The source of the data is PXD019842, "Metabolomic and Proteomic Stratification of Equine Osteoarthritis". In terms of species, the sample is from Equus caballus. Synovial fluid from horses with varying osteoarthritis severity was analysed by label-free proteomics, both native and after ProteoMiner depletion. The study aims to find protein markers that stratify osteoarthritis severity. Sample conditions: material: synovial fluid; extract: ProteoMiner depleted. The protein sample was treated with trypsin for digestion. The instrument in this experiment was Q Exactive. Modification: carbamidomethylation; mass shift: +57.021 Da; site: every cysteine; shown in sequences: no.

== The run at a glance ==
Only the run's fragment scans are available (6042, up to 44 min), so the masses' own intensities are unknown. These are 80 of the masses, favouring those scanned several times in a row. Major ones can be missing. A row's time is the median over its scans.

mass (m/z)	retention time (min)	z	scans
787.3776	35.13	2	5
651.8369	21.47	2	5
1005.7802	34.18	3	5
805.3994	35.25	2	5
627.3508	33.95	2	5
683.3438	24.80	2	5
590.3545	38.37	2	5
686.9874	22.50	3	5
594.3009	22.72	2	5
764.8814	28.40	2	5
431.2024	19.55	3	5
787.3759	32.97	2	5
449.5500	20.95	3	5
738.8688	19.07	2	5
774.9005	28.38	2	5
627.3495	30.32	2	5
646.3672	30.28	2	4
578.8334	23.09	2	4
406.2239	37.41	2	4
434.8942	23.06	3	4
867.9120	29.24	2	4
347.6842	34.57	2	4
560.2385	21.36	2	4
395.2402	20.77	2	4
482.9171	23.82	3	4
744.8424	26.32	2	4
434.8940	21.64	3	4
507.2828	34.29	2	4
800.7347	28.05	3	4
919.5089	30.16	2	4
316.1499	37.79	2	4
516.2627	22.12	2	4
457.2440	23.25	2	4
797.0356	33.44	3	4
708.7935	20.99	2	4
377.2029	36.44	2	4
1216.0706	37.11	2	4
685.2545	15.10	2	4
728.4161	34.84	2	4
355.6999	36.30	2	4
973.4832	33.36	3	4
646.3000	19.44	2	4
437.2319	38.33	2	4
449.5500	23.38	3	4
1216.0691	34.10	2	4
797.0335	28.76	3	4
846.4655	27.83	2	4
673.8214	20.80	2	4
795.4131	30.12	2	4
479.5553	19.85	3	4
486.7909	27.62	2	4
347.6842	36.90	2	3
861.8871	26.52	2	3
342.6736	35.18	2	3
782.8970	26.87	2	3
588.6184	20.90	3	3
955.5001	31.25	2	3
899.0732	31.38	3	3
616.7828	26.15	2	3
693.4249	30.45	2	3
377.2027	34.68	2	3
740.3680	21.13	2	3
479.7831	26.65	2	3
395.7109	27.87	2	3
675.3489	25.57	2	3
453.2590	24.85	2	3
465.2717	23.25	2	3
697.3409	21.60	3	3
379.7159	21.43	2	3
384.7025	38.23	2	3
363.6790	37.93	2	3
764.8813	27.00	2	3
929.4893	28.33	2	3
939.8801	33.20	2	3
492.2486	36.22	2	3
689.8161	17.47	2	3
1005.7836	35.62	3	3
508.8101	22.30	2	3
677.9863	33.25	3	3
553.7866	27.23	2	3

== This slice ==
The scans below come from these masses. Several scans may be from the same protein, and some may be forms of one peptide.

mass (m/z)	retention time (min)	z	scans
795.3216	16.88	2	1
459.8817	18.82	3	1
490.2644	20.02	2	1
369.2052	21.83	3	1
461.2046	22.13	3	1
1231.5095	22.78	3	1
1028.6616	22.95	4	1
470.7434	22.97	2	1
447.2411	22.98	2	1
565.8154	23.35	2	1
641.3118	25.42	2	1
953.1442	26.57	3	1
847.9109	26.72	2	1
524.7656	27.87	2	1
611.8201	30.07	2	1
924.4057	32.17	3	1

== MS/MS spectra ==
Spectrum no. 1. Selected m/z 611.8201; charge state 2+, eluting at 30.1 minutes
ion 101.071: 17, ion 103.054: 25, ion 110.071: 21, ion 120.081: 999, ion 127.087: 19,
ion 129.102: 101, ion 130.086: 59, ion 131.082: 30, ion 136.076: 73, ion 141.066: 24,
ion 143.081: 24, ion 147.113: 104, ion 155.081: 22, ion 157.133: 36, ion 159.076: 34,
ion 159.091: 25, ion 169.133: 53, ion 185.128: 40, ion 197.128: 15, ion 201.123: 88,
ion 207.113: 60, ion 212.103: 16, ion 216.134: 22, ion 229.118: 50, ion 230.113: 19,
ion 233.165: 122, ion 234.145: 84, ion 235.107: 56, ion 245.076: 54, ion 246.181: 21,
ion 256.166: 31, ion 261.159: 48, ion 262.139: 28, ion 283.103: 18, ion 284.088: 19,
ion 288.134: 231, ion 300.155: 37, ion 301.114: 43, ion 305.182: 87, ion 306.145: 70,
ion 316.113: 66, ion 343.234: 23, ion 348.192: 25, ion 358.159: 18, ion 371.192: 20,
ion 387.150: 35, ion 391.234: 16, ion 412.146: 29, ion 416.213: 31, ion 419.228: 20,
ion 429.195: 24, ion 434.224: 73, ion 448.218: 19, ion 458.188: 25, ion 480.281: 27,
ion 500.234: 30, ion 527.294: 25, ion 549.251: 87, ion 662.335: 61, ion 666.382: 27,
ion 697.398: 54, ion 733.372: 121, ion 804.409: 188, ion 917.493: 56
Assignment: ASFLAAIDEASK (confidence 99%)
Fragment assignments:
  120.08 immonium F
  129.10 y1-H2O
  130.09 y1-NH3
  131.08 a2
  141.07 b2-H2O
  143.08 internal AA
  147.11 y1
  157.13 internal LA-CO
  159.08 b2
  185.13 internal LA
  201.12 internal ID-CO
  207.11 internal SF-CO
  216.13 y2-H2O
  229.12 internal ID
  233.17 internal FL-CO
  234.15 y2
  235.11 internal SF
  245.08 internal DE
  256.17 internal LAA
  261.16 internal FL
  288.13 b3-H2O
  300.16 internal AID
  305.18 y3
  306.15 b3
  316.11 internal DEA
  348.19 internal SFL
  358.16 internal IDE
  371.19 internal AAID
  391.23 a4
  416.21 y4-H2O
  419.23 b4
  429.20 internal AIDE
  434.22 y4
  549.25 y5
  662.34 y6
  733.37 y7
  804.41 y8
  917.49 y9

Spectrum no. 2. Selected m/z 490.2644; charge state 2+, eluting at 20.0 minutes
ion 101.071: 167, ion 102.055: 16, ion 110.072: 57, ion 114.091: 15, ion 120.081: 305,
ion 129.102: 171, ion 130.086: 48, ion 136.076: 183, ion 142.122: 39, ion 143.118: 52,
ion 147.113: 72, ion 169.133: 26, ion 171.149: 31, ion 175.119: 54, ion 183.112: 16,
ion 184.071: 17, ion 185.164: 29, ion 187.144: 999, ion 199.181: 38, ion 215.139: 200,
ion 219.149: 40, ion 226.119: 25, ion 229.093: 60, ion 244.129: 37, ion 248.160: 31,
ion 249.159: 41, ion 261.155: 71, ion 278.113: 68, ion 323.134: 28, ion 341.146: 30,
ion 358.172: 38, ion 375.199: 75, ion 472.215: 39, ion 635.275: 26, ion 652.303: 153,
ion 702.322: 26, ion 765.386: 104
Assignment: TLIYNNNK (confidence 99%)
Fragment assignments:
  129.10 y1-H2O
  130.09 y1-NH3
  136.08 immonium Y
  147.11 y1
  187.14 a2
  215.14 b2
  229.09 internal NN
  244.13 y2-NH3
  261.16 y2
  278.11 internal YN
  358.17 y3-NH3
  375.20 y3
  472.22 y4-NH3
  635.28 y5-NH3
  652.30 y5
  765.39 y6

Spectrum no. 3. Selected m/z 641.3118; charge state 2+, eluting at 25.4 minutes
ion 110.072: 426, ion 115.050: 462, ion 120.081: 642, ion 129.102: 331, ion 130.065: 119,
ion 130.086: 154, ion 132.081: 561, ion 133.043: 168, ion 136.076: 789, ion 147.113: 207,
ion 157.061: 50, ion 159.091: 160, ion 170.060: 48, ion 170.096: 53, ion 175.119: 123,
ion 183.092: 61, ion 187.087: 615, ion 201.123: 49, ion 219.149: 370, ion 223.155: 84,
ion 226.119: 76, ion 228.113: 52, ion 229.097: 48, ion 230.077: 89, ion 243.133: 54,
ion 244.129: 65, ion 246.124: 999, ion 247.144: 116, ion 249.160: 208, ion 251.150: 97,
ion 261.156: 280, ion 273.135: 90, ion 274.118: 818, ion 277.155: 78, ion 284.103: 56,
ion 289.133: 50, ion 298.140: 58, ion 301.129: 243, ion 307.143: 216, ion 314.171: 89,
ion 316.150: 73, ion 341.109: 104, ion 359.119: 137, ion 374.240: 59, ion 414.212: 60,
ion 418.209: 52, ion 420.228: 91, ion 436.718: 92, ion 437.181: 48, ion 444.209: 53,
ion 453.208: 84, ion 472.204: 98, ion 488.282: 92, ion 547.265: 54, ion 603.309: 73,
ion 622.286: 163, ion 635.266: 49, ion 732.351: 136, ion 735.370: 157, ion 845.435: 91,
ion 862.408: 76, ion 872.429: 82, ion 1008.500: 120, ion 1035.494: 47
Assignment: SWYIEDNINK (confidence 99%)
Fragment assignments:
  129.10 y1-H2O
  130.09 y1-NH3
  136.08 immonium Y
  147.11 y1
  159.09 immonium W
  244.13 y2-NH3
  246.12 a2
  261.16 y2
  274.12 b2
  341.11 internal EDN-H2O
  359.12 internal EDN
  374.24 y3
  414.21 y7-H2O²⁺
  437.18 b3
  472.20 internal IEDN
  488.28 y4
  603.31 y5
  732.35 y6
  845.44 y7
  1008.50 y8

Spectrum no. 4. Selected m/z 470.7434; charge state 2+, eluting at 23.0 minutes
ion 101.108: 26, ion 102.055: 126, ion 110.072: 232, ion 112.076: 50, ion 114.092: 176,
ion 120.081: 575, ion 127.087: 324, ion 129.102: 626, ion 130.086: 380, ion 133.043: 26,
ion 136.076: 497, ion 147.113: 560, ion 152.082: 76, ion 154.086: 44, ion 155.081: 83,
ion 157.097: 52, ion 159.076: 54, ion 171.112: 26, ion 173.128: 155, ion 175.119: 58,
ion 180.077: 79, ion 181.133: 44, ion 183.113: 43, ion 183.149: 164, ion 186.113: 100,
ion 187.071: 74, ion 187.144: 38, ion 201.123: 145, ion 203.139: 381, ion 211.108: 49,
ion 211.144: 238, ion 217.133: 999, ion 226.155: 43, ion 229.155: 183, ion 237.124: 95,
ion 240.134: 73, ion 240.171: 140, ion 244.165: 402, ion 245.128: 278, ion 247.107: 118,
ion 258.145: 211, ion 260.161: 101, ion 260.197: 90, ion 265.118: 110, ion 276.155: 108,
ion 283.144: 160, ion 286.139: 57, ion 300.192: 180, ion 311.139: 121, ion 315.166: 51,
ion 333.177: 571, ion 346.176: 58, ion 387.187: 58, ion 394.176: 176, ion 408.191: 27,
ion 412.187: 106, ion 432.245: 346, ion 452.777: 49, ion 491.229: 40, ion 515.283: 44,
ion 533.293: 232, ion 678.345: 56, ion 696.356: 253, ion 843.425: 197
Assignment: PFYTVGEK (confidence 99%)
Fragment assignments:
  101.11 immonium K
  102.06 immonium E
  120.08 immonium F
  129.10 y1-H2O
  130.09 y1-NH3
  136.08 immonium Y
  147.11 y1
  157.10 internal VG
  159.08 internal GE-CO
  173.13 internal TV-CO
  183.11 internal TV-H2O
  187.07 internal GE
  201.12 internal TV
  217.13 a2
  237.12 internal YT-CO
  245.13 b2
  247.11 internal YT-H2O
  258.15 y2-H2O
  265.12 internal YT
  276.16 y2
  283.14 internal FY-CO
  286.14 internal VGE
  311.14 internal FY
  315.17 y3-H2O
  333.18 y3
  387.19 internal TVGE
  394.18 internal FYT-H2O
  408.19 b3
  412.19 internal FYT
  432.25 y4
  491.23 b4-H2O
  515.28 y5-H2O
  533.29 y5
  678.35 y6-H2O
  696.36 y6
  843.43 y7

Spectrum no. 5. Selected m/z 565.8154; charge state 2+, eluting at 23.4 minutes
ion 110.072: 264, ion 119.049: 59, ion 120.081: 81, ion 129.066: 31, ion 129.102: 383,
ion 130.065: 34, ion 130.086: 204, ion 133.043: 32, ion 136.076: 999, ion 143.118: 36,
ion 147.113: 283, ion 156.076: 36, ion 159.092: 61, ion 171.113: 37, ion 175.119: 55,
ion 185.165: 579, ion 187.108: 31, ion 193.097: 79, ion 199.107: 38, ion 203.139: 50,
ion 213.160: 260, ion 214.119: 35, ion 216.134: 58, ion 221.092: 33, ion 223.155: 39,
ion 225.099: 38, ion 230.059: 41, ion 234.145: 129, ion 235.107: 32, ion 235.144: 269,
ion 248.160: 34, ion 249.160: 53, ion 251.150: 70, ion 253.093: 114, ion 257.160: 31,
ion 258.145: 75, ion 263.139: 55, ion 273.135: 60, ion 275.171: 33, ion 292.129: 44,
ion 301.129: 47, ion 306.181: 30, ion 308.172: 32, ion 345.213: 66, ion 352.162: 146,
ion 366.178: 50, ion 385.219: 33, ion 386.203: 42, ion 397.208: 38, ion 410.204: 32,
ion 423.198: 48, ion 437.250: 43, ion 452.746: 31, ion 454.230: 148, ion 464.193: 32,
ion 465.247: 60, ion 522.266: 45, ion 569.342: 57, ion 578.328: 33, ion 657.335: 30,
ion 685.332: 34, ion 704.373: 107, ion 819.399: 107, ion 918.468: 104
Assignment: VLVDHLGYSK (confidence 99%)
Fragment assignments:
  110.07 immonium H
  129.10 y1-H2O
  130.09 y1-NH3
  136.08 immonium Y
  143.12 internal LG-CO
  147.11 y1
  171.11 internal LG
  185.17 a2
  193.10 internal GY-CO
  213.16 b2
  216.13 y2-H2O
  221.09 internal GY
  223.16 internal HL-CO
  225.10 internal DH-CO
  234.15 y2
  251.15 internal HL
  253.09 internal DH
  308.17 internal HLG
  352.16 internal VDH
  366.18 internal DHL
  397.21 y3
  410.20 y7²⁺
  423.20 internal DHLG
  454.23 y4
  465.25 internal LVDH
  704.37 y6
  819.40 y7
  918.47 y8

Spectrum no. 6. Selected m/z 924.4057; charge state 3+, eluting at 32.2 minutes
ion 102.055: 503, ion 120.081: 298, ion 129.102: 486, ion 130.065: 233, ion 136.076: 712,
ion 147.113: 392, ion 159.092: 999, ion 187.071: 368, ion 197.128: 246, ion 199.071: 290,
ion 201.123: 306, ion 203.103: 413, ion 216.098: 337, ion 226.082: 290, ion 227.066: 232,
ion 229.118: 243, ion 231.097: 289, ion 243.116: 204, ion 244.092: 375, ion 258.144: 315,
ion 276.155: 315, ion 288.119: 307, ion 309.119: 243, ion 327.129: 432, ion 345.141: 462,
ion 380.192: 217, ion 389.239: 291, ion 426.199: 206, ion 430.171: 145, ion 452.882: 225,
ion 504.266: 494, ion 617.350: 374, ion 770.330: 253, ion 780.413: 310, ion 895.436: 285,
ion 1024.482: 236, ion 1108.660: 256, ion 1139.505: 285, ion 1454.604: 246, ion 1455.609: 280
Assignment: ENTVTNEWITEGEEDEDYLDLEK (confidence 99%)
Fragment assignments:
  102.06 a1
  129.10 y1-H2O
  136.08 immonium Y
  147.11 y1
  159.09 immonium W
  187.07 internal EG
  201.12 internal TV
  203.10 internal TE-CO
  216.10 a2
  226.08 b2-H2O
  227.07 b2-NH3
  229.12 internal LD
  231.10 internal TE
  244.09 b2
  258.14 y2-H2O
  276.16 y2
  288.12 internal TEG
  327.13 b3-H2O
  345.14 b3
  389.24 y3
  426.20 b4-H2O
  430.17 internal NEW
  504.27 y4
  617.35 y5
  770.33 b7-H2O
  780.41 y6
  895.44 y7
  1024.48 y8
  1139.51 y9
  1454.60 y12
  1455.61 y12 M+1

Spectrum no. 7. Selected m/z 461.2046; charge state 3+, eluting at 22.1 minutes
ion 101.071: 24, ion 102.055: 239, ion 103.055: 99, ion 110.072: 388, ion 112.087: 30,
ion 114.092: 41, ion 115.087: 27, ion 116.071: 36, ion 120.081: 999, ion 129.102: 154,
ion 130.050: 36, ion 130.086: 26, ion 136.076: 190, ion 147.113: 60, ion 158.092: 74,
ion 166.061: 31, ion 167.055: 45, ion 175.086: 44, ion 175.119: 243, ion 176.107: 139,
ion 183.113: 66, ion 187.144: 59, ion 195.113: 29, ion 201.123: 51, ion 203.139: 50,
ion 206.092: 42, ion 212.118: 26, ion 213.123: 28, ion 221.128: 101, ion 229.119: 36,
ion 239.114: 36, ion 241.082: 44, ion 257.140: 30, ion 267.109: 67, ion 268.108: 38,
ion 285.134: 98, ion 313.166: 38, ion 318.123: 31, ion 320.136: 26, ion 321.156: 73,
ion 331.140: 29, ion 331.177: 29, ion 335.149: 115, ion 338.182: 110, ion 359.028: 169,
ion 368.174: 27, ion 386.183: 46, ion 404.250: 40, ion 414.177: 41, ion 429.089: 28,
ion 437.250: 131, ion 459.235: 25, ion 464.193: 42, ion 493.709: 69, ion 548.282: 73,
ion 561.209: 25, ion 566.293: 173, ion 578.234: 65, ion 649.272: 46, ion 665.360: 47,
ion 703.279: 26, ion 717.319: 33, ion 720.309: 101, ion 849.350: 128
Assignment: FTFHEAANECR (confidence 99%)
Fragment assignments:
  102.06 immonium E
  110.07 immonium H
  112.09 immonium R-NH3
  120.08 immonium F
  158.09 y1-NH3
  175.12 y1
  221.13 a2
  239.11 internal HE-CO
  257.14 internal FH-CO
  267.11 internal HE
  285.13 internal FH
  318.12 y2-NH3
  335.15 y2
  368.17 internal TFH-H2O
  386.18 internal TFH
  414.18 internal FHE
  464.19 y3
  493.71 y8²⁺
  561.21 y4-NH3
  578.23 y4
  649.27 y5
  703.28 y6-NH3
  720.31 y6
  849.35 y7

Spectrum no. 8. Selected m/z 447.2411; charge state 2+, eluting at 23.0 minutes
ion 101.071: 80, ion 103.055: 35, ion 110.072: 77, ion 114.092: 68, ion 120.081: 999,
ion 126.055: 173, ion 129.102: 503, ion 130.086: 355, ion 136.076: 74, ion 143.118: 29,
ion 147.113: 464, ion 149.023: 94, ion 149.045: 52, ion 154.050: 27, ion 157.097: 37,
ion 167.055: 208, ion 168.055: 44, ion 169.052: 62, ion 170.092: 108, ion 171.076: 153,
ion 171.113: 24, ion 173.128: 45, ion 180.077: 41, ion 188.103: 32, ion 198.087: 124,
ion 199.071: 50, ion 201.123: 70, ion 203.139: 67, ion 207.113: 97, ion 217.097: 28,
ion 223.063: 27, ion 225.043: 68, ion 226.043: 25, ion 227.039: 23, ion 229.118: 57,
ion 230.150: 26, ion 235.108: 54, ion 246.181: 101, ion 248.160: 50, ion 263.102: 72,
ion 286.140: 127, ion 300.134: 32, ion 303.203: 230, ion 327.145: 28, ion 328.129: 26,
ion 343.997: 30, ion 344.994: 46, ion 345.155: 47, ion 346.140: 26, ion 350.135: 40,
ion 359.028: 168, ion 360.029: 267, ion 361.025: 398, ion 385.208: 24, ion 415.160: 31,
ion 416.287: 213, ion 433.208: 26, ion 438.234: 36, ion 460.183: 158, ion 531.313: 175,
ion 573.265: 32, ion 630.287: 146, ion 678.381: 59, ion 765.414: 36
Assignment: QSFDLGVK (confidence 99%)
Fragment assignments:
  101.07 a1
  120.08 immonium F
  129.10 y1-H2O
  130.09 y1-NH3
  143.12 internal LG-CO
  147.11 y1
  157.10 internal GV
  171.11 internal LG
  188.10 a2
  198.09 b2-H2O
  199.07 b2-NH3
  201.12 internal DL-CO
  207.11 internal SF-CO
  217.10 internal SF-H2O
  229.12 internal DL
  235.11 internal SF
  246.18 y2
  263.10 internal FD
  286.14 internal DLG
  303.20 y3
  345.16 b3-H2O
  346.14 b3-NH3
  350.14 internal SFD
  385.21 internal DLGV
  416.29 y4
  433.21 internal FDLG
  438.23 parent-H2O²⁺
  460.18 b4-H2O
  531.31 y5
  573.27 b5-H2O
  630.29 b6-H2O
  678.38 y6
  765.41 y7

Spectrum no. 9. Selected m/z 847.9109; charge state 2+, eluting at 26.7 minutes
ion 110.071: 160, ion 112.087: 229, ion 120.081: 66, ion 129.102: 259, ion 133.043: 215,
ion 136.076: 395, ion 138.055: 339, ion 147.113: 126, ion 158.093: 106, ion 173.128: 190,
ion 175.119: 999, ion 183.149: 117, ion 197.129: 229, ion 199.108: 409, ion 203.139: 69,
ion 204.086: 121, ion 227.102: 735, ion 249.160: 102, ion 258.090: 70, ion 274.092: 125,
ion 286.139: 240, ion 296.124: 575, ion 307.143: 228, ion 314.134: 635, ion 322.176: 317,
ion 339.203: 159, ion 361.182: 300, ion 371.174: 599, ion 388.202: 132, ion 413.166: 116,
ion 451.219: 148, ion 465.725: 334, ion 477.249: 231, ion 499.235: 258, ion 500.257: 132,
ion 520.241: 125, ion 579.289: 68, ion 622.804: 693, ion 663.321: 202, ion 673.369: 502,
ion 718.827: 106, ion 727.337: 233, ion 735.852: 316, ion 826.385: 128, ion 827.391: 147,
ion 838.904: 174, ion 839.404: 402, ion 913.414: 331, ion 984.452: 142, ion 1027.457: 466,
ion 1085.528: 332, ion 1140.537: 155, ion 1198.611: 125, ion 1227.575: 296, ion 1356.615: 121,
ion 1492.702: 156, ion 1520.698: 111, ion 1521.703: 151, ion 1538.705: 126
Assignment: unassigned

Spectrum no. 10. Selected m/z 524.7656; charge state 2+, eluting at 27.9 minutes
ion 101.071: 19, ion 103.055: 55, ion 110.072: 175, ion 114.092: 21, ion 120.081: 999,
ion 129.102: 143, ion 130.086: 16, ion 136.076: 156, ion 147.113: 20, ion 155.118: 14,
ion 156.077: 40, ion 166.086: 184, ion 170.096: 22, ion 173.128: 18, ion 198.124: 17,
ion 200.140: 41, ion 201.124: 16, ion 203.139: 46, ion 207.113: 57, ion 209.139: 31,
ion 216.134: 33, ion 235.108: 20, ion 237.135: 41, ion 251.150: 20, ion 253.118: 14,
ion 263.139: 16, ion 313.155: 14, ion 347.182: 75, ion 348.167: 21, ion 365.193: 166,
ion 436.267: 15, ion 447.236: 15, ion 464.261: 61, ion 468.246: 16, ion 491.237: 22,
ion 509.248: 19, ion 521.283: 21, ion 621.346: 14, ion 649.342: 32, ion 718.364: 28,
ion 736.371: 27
Assignment: NIHVGQSFF (confidence 99%)
Fragment assignments:
  101.07 immonium Q
  110.07 immonium H
  120.08 immonium F
  166.09 y1
  200.14 a2
  207.11 internal SF-CO
  209.14 internal HV-CO
  235.11 internal SF
  237.14 internal HV
  251.15 internal IH
  313.16 y2
  347.18 b3-H2O
  348.17 b3-NH3
  365.19 b3
  436.27 a4
  447.24 b4-NH3
  464.26 b4
  521.28 b5
  621.35 a6
  649.34 b6
  718.36 b7-H2O
  736.37 b7

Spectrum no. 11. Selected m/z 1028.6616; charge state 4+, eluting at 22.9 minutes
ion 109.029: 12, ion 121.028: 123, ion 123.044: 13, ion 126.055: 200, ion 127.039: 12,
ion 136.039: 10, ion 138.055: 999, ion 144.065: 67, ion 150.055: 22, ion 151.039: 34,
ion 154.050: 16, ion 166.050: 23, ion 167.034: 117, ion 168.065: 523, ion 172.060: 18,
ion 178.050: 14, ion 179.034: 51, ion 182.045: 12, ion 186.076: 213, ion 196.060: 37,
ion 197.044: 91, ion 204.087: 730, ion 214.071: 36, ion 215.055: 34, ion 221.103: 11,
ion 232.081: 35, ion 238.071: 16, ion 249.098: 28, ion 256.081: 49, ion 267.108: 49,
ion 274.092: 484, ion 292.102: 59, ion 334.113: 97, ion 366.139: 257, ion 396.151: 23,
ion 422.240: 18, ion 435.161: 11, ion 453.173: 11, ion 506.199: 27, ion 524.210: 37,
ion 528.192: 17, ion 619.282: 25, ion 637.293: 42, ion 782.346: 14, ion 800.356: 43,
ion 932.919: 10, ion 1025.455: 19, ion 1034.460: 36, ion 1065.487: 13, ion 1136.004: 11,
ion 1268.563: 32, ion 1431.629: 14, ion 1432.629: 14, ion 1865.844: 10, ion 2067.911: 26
Assignment: EHEGAIYPDN(HexNAc5Hex4NeuAc2)TTDFQK picked at isotope +1 (confidence 90%)
Fragment assignments:
  138.06 HexNAc fragment oxonium
  144.07 HexNAc fragment oxonium
  168.07 HexNAc-2H2O oxonium
  186.08 HexNAc-H2O oxonium
  204.09 HexNAc oxonium
  249.10 b2-H2O
  267.11 b2
  274.09 NeuAc-H2O oxonium
  292.10 NeuAc oxonium
  366.14 HexHexNAc oxonium
  396.15 b3
  422.24 y3
  435.16 b4-H2O
  453.17 b4
  506.20 b5-H2O
  524.21 b5
  528.19 Hex2HexNAc oxonium
  619.28 b6-H2O
  637.29 b6
  782.35 b7-H2O
  800.36 b7
  932.92 Y0²⁺
  1034.46 Y1²⁺
  1065.49 y9
  1136.00 Y2²⁺
  2067.91 Y1

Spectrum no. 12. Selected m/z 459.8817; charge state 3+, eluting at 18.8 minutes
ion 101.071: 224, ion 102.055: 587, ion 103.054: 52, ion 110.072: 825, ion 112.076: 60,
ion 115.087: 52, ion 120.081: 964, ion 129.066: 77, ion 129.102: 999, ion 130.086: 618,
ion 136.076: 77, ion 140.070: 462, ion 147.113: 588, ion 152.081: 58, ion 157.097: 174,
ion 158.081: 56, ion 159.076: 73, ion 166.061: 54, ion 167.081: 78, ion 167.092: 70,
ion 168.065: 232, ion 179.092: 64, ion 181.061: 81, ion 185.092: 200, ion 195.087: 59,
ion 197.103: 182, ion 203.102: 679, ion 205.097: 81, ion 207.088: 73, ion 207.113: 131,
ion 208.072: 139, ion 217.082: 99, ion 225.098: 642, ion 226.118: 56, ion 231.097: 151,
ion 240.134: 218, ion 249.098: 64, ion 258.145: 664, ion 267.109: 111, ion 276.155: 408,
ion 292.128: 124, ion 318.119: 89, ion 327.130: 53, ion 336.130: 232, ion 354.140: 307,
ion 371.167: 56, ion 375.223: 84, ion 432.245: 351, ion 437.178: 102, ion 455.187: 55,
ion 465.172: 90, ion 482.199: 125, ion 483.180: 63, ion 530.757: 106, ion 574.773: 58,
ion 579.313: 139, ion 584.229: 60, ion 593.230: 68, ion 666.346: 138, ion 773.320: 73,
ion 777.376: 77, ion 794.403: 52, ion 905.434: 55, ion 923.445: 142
Assignment: TESHEQSFGVEK (confidence 99%)
Fragment assignments:
  101.07 immonium Q
  102.06 immonium E
  110.07 immonium H
  120.08 immonium F
  129.10 y1-H2O
  130.09 y1-NH3
  147.11 y1
  157.10 internal GV
  197.10 internal SH-CO
  203.10 a2
  205.10 internal FG
  207.09 internal SH-H2O
  217.08 internal ES
  225.10 internal SH
  231.10 b2
  249.10 internal HE-H2O
  258.15 y2-H2O
  267.11 internal HE
  276.16 y2
  292.13 internal SFG
  336.13 internal ESH-H2O
  354.14 internal ESH
  375.22 y3
  432.25 y4
  437.18 b4-H2O
  455.19 b4
  482.20 internal SHEQ
  483.18 internal ESHE
  530.76 y9²⁺
  579.31 y5
  584.23 b5
  666.35 y6
  777.38 y7-NH3
  794.40 y7
  905.43 y8-H2O
  923.45 y8

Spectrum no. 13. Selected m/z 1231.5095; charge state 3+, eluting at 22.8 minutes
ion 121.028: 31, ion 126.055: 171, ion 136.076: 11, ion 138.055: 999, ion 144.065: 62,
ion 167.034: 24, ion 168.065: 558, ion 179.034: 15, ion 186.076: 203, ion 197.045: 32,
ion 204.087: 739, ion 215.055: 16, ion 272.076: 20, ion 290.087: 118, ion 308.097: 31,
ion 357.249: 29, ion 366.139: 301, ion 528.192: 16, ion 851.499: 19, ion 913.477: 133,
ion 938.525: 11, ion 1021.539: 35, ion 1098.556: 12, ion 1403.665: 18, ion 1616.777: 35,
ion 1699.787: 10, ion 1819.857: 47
Assignment: N(HexNAc4Hex4NeuGc2)VSSMCSPNSPVPIK picked at isotope +1 (confidence 90%)
Fragment assignments:
  138.06 HexNAc fragment oxonium
  144.07 HexNAc fragment oxonium
  168.07 HexNAc-2H2O oxonium
  186.08 HexNAc-H2O oxonium
  204.09 HexNAc oxonium
  290.09 NeuGc-H2O oxonium
  308.10 NeuGc oxonium
  357.25 y3
  366.14 HexHexNAc oxonium
  528.19 Hex2HexNAc oxonium
  851.50 y8
  938.53 y9
  1098.56 y10
  1403.67 y13
  1616.78 Y0
  1819.86 Y1

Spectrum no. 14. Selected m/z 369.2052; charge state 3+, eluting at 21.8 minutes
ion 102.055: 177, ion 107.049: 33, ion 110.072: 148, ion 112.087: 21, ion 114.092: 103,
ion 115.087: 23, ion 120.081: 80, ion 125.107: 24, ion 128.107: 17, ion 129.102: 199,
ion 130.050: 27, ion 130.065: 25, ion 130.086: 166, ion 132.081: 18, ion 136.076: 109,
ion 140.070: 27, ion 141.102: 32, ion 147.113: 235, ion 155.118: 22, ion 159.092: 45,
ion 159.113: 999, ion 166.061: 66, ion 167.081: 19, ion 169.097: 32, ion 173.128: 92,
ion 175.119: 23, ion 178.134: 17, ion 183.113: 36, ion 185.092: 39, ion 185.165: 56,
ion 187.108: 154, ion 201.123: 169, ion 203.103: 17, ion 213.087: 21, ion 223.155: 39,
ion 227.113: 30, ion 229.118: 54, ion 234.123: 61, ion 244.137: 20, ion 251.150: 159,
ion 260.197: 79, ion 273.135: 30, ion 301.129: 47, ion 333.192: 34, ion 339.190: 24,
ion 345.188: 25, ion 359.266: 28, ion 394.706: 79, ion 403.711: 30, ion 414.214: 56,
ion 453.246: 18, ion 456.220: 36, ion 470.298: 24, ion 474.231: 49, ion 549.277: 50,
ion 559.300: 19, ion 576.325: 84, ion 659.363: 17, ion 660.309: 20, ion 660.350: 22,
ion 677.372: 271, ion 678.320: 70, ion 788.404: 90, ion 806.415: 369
Assignment: LSVETSRWK (confidence 99%)
Fragment assignments:
  102.06 immonium E
  112.09 immonium R-NH3
  129.10 y1-H2O
  130.09 y1-NH3
  147.11 y1
  159.09 immonium W
  173.13 a2
  183.11 b2-H2O
  201.12 b2
  333.19 y2
  339.19 y5²⁺
  345.19 internal TSR
  394.71 y6-H2O²⁺
  403.71 y6²⁺
  453.25 y7²⁺
  474.23 internal ETSR
  559.30 y4-NH3
  576.33 y4
  659.36 y5-H2O
  660.35 y5-NH3
  677.37 y5
  788.40 y6-H2O
  806.42 y6

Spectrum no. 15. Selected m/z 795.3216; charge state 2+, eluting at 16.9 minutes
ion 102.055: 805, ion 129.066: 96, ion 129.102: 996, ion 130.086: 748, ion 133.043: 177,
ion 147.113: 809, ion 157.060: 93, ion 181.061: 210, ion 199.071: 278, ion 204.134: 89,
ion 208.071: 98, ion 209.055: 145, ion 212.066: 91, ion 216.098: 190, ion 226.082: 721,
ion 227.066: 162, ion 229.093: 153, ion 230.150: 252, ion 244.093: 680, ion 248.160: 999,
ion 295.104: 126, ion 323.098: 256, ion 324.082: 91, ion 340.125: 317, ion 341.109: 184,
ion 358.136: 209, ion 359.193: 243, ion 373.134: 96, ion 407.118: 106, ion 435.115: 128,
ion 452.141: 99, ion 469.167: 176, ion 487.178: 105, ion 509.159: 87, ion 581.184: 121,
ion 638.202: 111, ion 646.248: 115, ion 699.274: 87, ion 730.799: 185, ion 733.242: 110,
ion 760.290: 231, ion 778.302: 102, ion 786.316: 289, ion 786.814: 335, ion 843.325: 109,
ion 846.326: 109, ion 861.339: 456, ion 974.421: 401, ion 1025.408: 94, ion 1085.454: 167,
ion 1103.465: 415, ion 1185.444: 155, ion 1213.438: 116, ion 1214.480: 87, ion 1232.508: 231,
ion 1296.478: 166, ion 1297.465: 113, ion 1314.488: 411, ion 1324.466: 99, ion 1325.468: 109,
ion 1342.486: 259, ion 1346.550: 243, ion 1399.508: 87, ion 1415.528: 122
Assignment: unknown

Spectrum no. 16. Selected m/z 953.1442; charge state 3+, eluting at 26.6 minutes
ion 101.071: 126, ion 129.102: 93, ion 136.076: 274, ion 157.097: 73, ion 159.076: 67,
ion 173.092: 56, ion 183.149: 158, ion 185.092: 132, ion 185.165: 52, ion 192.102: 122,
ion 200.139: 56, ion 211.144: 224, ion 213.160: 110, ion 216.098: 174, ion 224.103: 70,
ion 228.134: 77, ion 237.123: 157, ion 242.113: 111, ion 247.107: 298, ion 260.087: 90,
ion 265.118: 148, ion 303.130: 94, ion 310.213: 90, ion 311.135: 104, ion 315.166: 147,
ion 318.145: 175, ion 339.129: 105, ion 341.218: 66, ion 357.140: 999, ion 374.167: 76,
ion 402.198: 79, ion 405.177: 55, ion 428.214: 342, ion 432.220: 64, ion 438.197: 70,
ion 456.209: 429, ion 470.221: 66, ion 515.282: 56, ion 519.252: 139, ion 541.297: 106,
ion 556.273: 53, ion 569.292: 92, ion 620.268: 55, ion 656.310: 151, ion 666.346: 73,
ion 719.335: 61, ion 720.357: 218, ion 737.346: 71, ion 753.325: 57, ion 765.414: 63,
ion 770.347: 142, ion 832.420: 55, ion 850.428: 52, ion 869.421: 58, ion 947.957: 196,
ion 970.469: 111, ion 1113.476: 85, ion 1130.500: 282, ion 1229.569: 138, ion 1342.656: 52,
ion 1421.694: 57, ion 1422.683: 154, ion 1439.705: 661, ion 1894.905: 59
Assignment: YTASSQVLLPSGDVPLVCTVNHSNGNK (confidence 99%)
Fragment assignments:
  101.07 immonium Q
  129.10 y1-H2O
  136.08 immonium Y
  157.10 internal PS-CO
  159.08 internal AS
  173.09 internal TA
  183.15 internal LP-CO
  185.09 internal PS
  185.17 internal VL-CO
  200.14 internal QV-CO
  211.14 internal LP
  213.16 internal VL
  216.10 internal SQ
  224.10 internal PSG-H2O
  228.13 internal QV
  237.12 a2
  242.11 internal PSG
  247.11 b2-H2O
  260.09 internal SGD
  265.12 b2
  303.13 internal SSQ
  310.21 internal VPL
  315.17 internal SQV
  318.15 b3-H2O
  341.22 internal QVL
  357.14 internal PSGD
  374.17 internal ASSQ
  402.20 internal SSQV
  405.18 b4-H2O
  432.22 y4
  456.21 internal PSGDV
  519.25 y5
  620.27 b6-H2O
  656.31 y6
  719.34 b7-H2O
  720.36 y13²⁺
  737.35 b7
  753.33 y7-NH3
  770.35 y7
  832.42 b8-H2O
  850.43 b8
  869.42 y8
  947.96 y18²⁺
  970.47 y9
  1113.48 y10-NH3
  1130.50 y10
  1229.57 y11
  1342.66 y12
  1421.69 y13-H2O
  1422.68 y13-NH3
  1439.71 y13
  1894.91 y18

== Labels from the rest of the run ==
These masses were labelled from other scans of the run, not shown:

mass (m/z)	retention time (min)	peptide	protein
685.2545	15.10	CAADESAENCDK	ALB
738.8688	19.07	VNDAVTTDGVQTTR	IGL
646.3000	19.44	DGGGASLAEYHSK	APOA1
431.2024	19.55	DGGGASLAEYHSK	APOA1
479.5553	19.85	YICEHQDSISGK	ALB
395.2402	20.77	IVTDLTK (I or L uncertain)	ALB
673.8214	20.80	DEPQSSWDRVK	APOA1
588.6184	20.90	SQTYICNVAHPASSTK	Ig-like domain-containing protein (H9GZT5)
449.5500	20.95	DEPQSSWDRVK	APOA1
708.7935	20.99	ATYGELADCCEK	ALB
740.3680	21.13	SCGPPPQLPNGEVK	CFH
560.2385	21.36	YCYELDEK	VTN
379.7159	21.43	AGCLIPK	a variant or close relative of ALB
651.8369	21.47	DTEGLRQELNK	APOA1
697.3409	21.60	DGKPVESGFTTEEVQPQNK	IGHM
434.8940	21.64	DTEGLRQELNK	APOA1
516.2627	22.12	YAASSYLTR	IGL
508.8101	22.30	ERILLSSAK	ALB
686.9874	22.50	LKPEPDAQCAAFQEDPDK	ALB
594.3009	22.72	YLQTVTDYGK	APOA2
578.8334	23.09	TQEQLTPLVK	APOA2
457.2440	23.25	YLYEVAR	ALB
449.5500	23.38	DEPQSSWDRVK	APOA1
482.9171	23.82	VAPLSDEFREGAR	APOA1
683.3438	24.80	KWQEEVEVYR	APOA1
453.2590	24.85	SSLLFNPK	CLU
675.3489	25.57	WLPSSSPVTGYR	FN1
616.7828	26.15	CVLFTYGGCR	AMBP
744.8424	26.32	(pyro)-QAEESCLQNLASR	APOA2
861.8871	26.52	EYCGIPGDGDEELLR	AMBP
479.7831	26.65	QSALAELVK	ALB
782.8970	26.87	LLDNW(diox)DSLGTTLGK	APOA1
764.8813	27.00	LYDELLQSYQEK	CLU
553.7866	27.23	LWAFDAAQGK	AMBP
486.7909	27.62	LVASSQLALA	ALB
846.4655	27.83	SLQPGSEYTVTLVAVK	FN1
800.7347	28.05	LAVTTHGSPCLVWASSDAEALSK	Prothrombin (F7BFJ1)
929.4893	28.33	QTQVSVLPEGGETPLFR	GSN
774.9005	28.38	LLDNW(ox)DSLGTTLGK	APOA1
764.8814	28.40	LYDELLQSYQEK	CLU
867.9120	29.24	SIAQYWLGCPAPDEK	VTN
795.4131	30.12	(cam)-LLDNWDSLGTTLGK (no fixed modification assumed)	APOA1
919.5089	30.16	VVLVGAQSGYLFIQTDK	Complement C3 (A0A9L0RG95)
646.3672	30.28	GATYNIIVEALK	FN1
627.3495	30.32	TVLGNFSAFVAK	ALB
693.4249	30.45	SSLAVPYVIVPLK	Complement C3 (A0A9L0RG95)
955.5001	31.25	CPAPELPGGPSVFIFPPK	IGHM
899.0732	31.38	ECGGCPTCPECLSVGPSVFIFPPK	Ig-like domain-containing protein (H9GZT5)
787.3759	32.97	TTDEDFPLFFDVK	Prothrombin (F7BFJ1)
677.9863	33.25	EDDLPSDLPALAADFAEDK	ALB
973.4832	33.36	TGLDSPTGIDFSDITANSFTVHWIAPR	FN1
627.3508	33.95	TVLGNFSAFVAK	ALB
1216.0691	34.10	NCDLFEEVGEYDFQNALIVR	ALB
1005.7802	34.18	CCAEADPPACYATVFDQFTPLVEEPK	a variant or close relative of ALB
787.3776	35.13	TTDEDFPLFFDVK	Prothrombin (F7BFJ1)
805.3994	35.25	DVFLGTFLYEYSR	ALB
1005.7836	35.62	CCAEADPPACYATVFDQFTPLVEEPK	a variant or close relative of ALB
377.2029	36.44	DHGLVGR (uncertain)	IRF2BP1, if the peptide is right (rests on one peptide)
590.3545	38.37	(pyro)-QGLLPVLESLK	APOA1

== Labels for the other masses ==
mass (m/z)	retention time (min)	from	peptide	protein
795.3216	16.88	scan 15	no label	-
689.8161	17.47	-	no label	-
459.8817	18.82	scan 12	TESHEQSFGVEK	HABP2
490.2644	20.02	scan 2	TLIYNNNK	a variant or close relative of IGL
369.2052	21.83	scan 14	LSVETSRWK	IGHM
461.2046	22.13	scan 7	FTFHEAANECR	ACAN
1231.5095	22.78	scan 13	N(HexNAc4Hex4NeuGc2)VSSMCSPNSPVPIK picked at isotope +1	IGHM
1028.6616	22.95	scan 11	EHEGAIYPDN(HexNAc5Hex4NeuAc2)TTDFQK picked at isotope +1	Ceruloplasmin (F6PQ46)
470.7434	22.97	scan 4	PFYTVGEK	Complement component C7 (A0A9L0TLN0)
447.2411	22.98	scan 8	QSFDLGVK	APOB
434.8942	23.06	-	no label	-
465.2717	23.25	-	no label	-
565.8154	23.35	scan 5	VLVDHLGYSK	APOB
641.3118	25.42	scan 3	SWYIEDNINK	Coagulation factor V (F7DZ01)
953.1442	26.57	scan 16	YTASSQVLLPSGDVPLVCTVNHSNGNK	IGHM
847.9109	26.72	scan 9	no label	-
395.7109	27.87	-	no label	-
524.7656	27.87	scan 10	NIHVGQSFF	ITIH4
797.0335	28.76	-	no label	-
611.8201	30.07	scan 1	ASFLAAIDEASK	APOA1
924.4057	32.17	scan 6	ENTVTNEWITEGEEDEDYLDLEK	SERPIND1
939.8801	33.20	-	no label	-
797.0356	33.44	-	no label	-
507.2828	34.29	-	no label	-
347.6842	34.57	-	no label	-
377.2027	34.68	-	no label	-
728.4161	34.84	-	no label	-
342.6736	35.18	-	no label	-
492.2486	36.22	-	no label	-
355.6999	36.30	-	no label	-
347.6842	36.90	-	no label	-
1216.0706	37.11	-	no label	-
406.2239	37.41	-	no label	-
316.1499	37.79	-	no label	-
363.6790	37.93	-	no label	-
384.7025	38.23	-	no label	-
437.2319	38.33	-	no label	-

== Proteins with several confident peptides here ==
- Scans 5 and 8: 2 peptides of Apolipoprotein B (APOB, A0A3Q2HRX3). These scans cover residues 728-737 and 3162-3169 of its 4562 residues.
- Scans 13 and 16: 2 peptides of Ig mu chain C region (IGHM, A0A3Q2H908). These scans cover residues 196-222 and 336-350 of its 601 residues.